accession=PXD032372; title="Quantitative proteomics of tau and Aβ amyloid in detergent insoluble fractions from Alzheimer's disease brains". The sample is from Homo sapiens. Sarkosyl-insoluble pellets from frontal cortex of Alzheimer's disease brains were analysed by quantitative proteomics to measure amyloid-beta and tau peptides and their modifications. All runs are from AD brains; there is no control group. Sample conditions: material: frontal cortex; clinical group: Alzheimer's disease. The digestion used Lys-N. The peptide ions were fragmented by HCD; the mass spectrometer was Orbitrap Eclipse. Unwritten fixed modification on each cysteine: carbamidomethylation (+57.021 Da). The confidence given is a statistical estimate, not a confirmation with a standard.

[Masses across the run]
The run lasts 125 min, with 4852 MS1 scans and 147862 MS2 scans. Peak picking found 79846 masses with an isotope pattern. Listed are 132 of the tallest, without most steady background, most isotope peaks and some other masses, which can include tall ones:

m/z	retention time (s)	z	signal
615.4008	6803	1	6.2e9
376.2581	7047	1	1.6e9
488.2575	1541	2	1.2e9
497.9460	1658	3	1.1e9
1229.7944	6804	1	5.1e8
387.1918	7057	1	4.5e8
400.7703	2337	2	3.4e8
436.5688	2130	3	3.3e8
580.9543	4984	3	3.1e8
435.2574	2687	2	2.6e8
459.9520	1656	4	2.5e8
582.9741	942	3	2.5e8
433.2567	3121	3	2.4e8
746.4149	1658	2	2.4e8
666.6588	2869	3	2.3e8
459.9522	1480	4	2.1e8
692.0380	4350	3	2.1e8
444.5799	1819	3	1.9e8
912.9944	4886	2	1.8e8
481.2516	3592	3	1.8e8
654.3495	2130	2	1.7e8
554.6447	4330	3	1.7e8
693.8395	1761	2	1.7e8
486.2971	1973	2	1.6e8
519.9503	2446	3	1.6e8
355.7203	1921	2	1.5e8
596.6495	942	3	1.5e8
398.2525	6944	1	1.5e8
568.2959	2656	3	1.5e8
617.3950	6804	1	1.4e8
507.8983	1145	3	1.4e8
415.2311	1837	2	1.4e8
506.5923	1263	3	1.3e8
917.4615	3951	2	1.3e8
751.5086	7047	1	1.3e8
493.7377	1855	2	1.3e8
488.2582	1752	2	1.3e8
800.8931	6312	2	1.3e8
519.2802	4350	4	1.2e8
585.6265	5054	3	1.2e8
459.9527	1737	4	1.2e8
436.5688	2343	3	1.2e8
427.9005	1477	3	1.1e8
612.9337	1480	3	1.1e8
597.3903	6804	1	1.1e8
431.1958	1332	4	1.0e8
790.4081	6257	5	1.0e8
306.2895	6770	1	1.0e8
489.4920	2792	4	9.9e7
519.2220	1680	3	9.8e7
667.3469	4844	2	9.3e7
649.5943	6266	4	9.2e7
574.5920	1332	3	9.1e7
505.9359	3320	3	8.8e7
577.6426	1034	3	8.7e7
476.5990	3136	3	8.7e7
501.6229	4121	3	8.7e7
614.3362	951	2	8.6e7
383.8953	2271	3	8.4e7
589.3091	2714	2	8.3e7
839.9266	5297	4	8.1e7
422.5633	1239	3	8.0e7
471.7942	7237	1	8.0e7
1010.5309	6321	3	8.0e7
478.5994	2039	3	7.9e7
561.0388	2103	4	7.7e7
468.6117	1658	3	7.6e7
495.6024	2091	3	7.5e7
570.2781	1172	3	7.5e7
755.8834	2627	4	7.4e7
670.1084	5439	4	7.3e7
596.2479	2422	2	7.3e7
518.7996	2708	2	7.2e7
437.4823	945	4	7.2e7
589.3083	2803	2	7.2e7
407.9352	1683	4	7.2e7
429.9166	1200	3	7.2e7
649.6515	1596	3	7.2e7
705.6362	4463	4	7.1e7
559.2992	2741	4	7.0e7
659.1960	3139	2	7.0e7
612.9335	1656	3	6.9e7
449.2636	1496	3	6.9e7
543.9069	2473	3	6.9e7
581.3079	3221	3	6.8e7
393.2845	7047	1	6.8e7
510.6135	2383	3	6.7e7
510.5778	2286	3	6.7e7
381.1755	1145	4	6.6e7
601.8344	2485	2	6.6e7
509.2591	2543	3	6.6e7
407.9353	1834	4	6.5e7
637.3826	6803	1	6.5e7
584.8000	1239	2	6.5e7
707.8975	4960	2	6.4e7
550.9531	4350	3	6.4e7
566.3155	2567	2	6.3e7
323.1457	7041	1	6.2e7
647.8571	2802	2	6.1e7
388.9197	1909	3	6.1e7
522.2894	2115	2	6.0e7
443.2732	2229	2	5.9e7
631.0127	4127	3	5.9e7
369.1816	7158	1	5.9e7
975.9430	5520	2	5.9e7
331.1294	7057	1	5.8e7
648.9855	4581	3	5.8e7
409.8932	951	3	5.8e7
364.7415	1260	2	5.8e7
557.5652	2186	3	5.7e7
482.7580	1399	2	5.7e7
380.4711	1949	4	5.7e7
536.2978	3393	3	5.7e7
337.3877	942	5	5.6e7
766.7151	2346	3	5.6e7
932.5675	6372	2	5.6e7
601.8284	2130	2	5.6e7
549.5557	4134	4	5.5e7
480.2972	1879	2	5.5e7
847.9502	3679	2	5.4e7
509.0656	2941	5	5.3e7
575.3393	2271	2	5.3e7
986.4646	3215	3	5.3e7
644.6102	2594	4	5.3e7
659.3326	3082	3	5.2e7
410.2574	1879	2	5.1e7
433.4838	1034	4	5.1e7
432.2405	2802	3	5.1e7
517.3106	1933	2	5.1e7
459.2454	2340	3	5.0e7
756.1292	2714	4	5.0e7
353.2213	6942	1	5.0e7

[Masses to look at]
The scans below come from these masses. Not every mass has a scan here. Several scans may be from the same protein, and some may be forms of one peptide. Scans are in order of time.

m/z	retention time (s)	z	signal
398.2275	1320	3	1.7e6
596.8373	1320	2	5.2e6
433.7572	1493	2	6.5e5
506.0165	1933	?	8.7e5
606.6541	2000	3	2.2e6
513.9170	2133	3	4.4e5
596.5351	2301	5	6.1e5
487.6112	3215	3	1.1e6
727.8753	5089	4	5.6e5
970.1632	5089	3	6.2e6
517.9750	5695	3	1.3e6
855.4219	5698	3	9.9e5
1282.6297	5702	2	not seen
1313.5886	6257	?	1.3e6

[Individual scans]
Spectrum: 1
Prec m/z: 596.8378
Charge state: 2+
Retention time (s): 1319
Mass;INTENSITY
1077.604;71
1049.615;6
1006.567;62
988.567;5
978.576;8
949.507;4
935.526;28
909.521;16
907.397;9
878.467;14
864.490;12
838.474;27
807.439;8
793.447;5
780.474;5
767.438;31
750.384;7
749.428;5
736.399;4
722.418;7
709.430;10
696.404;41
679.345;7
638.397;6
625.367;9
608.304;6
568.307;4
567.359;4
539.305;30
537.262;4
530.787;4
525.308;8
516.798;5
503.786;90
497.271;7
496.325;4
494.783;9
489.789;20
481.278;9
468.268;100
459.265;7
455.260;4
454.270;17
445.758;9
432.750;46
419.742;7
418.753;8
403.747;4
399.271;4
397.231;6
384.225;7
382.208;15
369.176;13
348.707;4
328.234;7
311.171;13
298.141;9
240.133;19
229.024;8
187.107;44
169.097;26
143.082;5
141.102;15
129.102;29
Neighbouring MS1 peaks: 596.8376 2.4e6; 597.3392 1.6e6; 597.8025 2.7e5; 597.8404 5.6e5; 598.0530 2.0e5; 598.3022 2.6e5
Putative IDs:
* KAKPAEAPAAAAP 0.99
Protein: Dihydrolipoyllysine-residue succinyltransferase component of 2-oxoglutarate dehydrogenase complex, mitochondrial (DLST, P36957)
Fragment matches: 143.082 [int AA], 169.097 [y2-H2O], 187.107 [y2], 240.133 [y3-H2O], 298.141 [int PAE], 311.171 [y4-H2O], 328.234 [b3], 348.707 [b7(2+)], 369.176 [int PAEA], 382.208 [int PAAAA], 397.231 [b8(2+)], 432.750 [b9(2+)], 459.265 [b10-H2O(2+)], 468.268 [b10(2+)], 494.783 [b11-H2O(2+)], 496.325 [b5], 497.271 [y6], 503.786 [b11(2+)], 530.787 [b12-NH3(2+)], 537.262 [int PAEAPA], 539.305 [b12(2+)], 568.307 [y7], 625.367 [b6], 679.345 [y8-H2O], 696.404 [b7], 750.384 [y9-H2O], 864.490 [b9], 935.526 [b10], 978.576 [a11], 1006.567 [b11], 1049.615 [a12], 1077.604 [b12]

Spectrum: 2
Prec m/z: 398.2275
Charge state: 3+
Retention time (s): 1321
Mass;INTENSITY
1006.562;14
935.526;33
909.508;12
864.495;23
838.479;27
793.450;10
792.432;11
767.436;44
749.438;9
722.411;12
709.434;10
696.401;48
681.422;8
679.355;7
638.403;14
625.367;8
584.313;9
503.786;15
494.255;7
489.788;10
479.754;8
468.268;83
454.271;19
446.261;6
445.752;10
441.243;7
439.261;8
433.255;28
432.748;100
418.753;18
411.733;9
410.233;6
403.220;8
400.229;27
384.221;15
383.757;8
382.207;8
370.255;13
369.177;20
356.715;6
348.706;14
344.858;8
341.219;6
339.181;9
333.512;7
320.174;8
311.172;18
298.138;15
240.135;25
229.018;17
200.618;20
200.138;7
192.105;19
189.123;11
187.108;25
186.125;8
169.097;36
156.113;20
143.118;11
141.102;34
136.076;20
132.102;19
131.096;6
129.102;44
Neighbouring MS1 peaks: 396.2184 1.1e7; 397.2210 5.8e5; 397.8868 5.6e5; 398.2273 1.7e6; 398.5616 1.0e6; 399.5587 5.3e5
Same neutral mass as scan 1, in a different charge state and at about the same time. The peaks in common include that scan's b7(2+), b9, b9(2+), b10, b10(2+), b11, b11(2+) and y2.
Putative IDs:
* KAKPAEAPAAAAP 0.99
Protein: Dihydrolipoyllysine-residue succinyltransferase component of 2-oxoglutarate dehydrogenase complex, mitochondrial (DLST, P36957)
Fragment matches: 169.097 [y2-H2O], 187.108 [y2], 200.138 [b2], 240.135 [y3-H2O], 298.138 [int PAE], 311.172 [y4-H2O], 348.706 [b7(2+)], 369.177 [int PAEA], 382.207 [int PAAAA], 432.748 [b9(2+)], 468.268 [b10(2+)], 503.786 [b11(2+)], 625.367 [b6], 696.401 [b7], 793.450 [b8], 864.495 [b9], 935.526 [b10], 1006.562 [b11]

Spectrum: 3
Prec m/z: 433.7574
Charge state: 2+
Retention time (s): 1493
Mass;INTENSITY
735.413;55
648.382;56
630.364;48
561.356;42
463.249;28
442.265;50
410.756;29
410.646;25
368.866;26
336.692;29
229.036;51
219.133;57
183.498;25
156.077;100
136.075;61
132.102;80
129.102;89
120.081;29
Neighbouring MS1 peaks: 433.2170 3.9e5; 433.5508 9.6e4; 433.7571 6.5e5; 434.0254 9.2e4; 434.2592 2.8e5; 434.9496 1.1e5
Putative IDs:
* KRIYSSL 0.85
* none of these 0.15
Protein: Secretogranin-3 (SCG3, Q8WXD2)
Fragment matches: 132.102 [y1], 136.075 [Y immonium], 219.133 [y2], 648.382 [b5], 735.413 [b6]

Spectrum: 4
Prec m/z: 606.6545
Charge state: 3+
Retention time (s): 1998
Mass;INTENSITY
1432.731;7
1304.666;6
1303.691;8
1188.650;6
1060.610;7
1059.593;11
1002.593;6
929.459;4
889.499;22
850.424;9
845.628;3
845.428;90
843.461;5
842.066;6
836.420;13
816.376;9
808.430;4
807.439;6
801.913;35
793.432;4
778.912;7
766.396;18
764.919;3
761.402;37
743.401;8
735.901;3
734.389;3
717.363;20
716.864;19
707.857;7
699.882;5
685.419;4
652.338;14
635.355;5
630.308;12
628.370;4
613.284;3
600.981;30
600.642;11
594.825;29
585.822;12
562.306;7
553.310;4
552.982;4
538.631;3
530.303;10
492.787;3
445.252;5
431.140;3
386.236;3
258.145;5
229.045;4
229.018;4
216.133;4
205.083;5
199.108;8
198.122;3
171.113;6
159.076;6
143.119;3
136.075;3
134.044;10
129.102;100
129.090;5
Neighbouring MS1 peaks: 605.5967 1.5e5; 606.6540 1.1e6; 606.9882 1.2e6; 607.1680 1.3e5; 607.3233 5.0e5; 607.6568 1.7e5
Putative IDs:
* KEEKDFRKKFKYDG 0.90
Fragment matches: 136.075 [Y immonium], 258.145 [b2], 585.822 [y9-H2O(2+)], 594.825 [y9(2+)], 600.642 [prec-H2O(3+)], 600.981 [prec-NH3(3+)], 613.284 [b5-NH3], 630.308 [b5], 652.338 [y10(2+)], 836.420 [y13-H2O(2+)], 845.428 [y13(2+)], 1188.650 [y9], 1303.691 [y10]

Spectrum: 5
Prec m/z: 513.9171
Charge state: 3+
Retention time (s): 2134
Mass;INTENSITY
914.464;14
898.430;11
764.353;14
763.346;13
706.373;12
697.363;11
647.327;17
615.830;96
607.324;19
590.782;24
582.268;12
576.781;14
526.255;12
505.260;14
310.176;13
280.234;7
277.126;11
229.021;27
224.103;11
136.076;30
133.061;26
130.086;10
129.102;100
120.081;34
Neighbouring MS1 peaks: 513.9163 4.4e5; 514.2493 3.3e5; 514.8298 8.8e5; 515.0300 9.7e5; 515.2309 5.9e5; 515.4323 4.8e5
Putative IDs:
* KVCEIHFHEINN 0.99
Protein: RNA-binding protein Musashi homolog 1 (MSI1, O43347) (or a close relative)
Fragment matches: 120.081 [F immonium], 133.061 [y1], 526.255 [b8(2+)], 576.781 [y9(2+)], 582.268 [b9-NH3(2+)], 590.782 [b9(2+)], 647.327 [b10(2+)], 914.464 [b7]

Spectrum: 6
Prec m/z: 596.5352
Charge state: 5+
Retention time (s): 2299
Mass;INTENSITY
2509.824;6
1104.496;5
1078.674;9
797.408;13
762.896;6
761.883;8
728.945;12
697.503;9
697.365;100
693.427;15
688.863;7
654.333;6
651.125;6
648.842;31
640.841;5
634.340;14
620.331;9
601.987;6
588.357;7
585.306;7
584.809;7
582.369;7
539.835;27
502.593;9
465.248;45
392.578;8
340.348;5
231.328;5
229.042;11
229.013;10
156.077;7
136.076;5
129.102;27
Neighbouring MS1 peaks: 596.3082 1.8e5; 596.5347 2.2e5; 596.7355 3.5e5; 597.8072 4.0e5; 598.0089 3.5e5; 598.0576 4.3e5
Putative IDs:
* KPVSAVKPTVAPPLAEPGAGKGLRSEHRE 0.90
Protein: Dihydrolipoyllysine-residue succinyltransferase component of 2-oxoglutarate dehydrogenase complex, mitochondrial (DLST, P36957)
Fragment matches: 392.578 [b12(3+)], 465.248 [y13(3+)], 539.835 [b11(2+)], 582.369 [b6], 584.809 [y10(2+)], 585.306 [y10(2+)+i], 588.357 [b12(2+)], 601.987 [y17(3+)], 620.331 [y11(2+)], 634.340 [y18(3+)], 648.842 [y12(2+)], 688.863 [y13-NH3(2+)], 693.427 [b14(2+)], 697.365 [y13(2+)], 728.945 [b15(2+)], 761.883 [y14(2+)], 797.408 [y15(2+)], 1078.674 [b11]

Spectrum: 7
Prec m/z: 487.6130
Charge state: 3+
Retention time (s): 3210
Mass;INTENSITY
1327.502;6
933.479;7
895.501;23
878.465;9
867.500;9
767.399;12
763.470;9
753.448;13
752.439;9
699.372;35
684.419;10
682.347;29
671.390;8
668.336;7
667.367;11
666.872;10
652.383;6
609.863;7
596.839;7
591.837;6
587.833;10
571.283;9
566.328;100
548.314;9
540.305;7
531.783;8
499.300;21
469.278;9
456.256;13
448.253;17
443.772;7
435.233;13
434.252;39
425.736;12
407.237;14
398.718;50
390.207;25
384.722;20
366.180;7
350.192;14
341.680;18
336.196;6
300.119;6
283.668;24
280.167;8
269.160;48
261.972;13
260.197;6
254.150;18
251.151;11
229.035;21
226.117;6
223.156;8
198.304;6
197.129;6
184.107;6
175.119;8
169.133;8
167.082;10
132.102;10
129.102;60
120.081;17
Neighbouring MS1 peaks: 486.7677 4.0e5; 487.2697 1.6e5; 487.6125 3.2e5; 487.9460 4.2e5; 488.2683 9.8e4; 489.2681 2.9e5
Putative IDs:
* KDVREAPVPSLHL 0.99
Protein: Adipose-secreted signaling protein (ADISSP, Q9GZN8)
Fragment matches: 132.102 [y1], 169.133 [int PV-CO], 197.129 [int PV], 226.117 [b2-H2O], 251.151 [y2-H2O], 269.160 [y2], 283.668 [y5(2+)], 341.680 [b6-NH3(2+)], 350.192 [b6(2+)], 390.207 [b7-NH3(2+)], 398.718 [b7(2+)], 435.233 [int PSLH], 448.253 [b8(2+)], 456.256 [int VREA], 469.278 [y4], 499.300 [b4], 531.783 [b10-NH3(2+)], 548.314 [y5-H2O], 566.328 [y5], 587.833 [b11-H2O(2+)], 596.839 [b11(2+)], 666.872 [y12(2+)], 682.347 [b6-NH3], 699.372 [b6], 867.500 [a8], 878.465 [b8-NH3], 895.501 [b8]

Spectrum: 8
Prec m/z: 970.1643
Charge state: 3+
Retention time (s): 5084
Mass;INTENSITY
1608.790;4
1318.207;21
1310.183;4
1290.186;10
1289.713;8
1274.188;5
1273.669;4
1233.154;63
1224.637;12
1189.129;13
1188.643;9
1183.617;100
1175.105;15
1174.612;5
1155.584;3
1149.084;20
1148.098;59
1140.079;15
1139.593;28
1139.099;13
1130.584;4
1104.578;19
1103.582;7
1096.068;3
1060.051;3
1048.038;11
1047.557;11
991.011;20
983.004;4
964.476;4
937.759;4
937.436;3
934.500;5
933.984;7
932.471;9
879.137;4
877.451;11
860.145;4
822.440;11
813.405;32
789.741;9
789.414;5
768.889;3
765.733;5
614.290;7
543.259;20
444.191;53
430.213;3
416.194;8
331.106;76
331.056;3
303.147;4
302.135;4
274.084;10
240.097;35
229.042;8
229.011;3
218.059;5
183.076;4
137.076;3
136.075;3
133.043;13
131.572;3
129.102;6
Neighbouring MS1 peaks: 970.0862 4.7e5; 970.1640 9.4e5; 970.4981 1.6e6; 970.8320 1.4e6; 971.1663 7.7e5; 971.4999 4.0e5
Putative IDs:
* [Acetyl]-ACGLVASNLNLKPGECLRVRGEVAPDA 0.99
Protein: Galectin-1 (LGALS1, P09382)
Fragment matches: 133.043 [C(cam) immonium], 218.059 [int CG], 274.084 [b2], 302.135 [y3], 331.106 [b3], 416.194 [a4], 430.213 [int CGLV], 444.191 [b4], 543.259 [b5], 614.290 [b6], 813.405 [y15(2+)], 877.451 [y16(2+)], 879.137 [y25(3+)], 933.984 [y17(2+)], 964.476 [prec-NH3(3+)], 991.011 [y18(2+)], 1047.557 [y19(2+)], 1048.038 [b19(2+)], 1096.068 [y20-NH3(2+)], 1104.578 [y20(2+)], 1139.099 [y21-H2O(2+)], 1139.593 [y21-NH3(2+)], 1148.098 [y21(2+)], 1155.584 [b11], 1174.612 [y22-H2O(2+)], 1175.105 [y22-NH3(2+)], 1183.617 [y22(2+)], 1224.637 [y23-NH3(2+)], 1233.154 [y23(2+)], 1318.207 [y25(2+)], 1608.790 [y15-NH3]

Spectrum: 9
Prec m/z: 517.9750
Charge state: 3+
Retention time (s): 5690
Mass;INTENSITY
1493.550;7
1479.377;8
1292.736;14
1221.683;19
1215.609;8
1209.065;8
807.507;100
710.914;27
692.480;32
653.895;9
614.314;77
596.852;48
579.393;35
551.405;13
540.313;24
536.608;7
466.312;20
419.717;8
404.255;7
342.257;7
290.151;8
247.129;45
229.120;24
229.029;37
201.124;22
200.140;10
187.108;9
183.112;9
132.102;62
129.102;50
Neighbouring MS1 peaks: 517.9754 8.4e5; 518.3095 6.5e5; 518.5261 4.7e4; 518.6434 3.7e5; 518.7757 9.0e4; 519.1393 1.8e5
Putative IDs:
* KAAVEDPRVLLLDL 0.90
Protein: Dihydrolipoyllysine-residue succinyltransferase component of 2-oxoglutarate dehydrogenase complex, mitochondrial (DLST, P36957)
Fragment matches: 132.102 [y1], 183.112 [b2-NH3], 200.140 [b2], 229.120 [y2-H2O], 247.129 [y2], 466.312 [int PRVL], 540.313 [b10(2+)], 579.393 [int PRVLL], 596.852 [b11(2+)], 614.314 [b6], 692.480 [int PRVLLL], 710.914 [b13(2+)]

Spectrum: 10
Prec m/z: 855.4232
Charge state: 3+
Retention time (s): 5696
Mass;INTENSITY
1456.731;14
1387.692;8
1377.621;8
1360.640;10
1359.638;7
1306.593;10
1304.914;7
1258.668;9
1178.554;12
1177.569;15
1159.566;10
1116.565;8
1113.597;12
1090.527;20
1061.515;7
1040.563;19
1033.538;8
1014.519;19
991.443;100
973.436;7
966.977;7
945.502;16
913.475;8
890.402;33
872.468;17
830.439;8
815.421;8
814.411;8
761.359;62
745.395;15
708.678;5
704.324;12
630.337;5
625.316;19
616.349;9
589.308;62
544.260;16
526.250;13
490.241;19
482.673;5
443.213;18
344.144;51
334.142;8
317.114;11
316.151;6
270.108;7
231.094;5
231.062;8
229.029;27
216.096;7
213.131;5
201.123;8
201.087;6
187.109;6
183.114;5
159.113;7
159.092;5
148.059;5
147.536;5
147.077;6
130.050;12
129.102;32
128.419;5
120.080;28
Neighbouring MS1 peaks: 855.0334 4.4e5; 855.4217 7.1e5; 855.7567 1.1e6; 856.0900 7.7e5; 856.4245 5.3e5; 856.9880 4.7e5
Putative IDs:
* DDLVTVKTPAFAESVTEGDVRWE 0.99
Protein: Dihydrolipoyllysine-residue succinyltransferase component of 2-oxoglutarate dehydrogenase complex, mitochondrial (DLST, P36957)
Fragment matches: 120.080 [F immonium], 130.050 [y1-H2O], 148.059 [y1], 159.092 [W immonium], 159.113 [int SV-CO], 183.114 [int VT-H2O], 187.109 [int SV], 201.087 [int AE], 201.123 [int VT], 231.062 [b2], 316.151 [a3], 334.142 [y2], 344.144 [b3], 443.213 [b4], 490.241 [y3], 526.250 [b5-H2O], 544.260 [b5], 589.308 [y4], 625.316 [b6-H2O], 704.324 [y5], 761.359 [y6], 872.468 [b8], 890.402 [y7], 973.436 [y8-H2O], 991.443 [y8], 1040.563 [b10], 1061.515 [y19(2+)], 1090.527 [y9], 1177.569 [y10], 1258.668 [b12], 1306.593 [y11], 1359.638 [y12-H2O], 1360.640 [y12-H2O+i], 1377.621 [y12], 1387.692 [b13], 1456.731 [b14-H2O]

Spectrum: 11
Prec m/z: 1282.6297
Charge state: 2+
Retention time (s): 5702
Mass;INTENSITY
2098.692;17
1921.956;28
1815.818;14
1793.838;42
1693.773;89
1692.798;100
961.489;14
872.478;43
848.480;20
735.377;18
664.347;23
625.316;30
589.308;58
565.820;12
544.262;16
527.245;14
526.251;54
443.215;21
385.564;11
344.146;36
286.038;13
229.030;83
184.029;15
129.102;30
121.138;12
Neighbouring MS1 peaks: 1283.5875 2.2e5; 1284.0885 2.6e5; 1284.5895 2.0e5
Same neutral mass as scan 10, in a different charge state and at about the same time. The peaks in common include scan 10's b3, b4, b5, b8 and y4.
Putative IDs:
* DDLVTVKTPAFAESVTEGDVRWE 0.90
Protein: Dihydrolipoyllysine-residue succinyltransferase component of 2-oxoglutarate dehydrogenase complex, mitochondrial (DLST, P36957)
Fragment matches: 344.146 [b3], 443.215 [b4], 526.251 [b5-H2O], 544.262 [b5], 589.308 [y4], 625.316 [b6-H2O], 872.478 [b8], 1692.798 [y15], 1793.838 [y16], 1921.956 [y17]

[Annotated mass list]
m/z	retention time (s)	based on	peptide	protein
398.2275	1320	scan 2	KAKPAEAPAAAAP	DLST
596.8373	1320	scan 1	KAKPAEAPAAAAP	DLST
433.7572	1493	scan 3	KRIYSSL	SCG3
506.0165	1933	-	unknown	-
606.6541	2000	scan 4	KEEKDFRKKFKYDG	-
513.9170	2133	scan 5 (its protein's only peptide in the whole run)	KVCEIHFHEINN	MSI1 (or a close relative) (rests on one peptide)
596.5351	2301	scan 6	KPVSAVKPTVAPPLAEPGAGKGLRSEHRE	DLST
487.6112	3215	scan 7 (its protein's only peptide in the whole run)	KDVREAPVPSLHL	ADISSP (rests on one peptide)
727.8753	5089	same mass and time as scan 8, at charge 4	[Acetyl]-ACGLVASNLNLKPGECLRVRGEVAPDA	LGALS1
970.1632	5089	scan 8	[Acetyl]-ACGLVASNLNLKPGECLRVRGEVAPDA	LGALS1
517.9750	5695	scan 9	KAAVEDPRVLLLDL	DLST
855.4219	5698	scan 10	DDLVTVKTPAFAESVTEGDVRWE	DLST
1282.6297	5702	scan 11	DDLVTVKTPAFAESVTEGDVRWE	DLST
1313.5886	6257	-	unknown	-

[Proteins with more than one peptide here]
- Scans 1, 2, 6, 9, 10 and 11: 4 peptides of Dihydrolipoyllysine-residue succinyltransferase component of 2-oxoglutarate dehydrogenase complex, mitochondrial (DLST, P36957). These scans cover residues 68-90, 152-164, 197-225 and 440-453 of its 453 residues.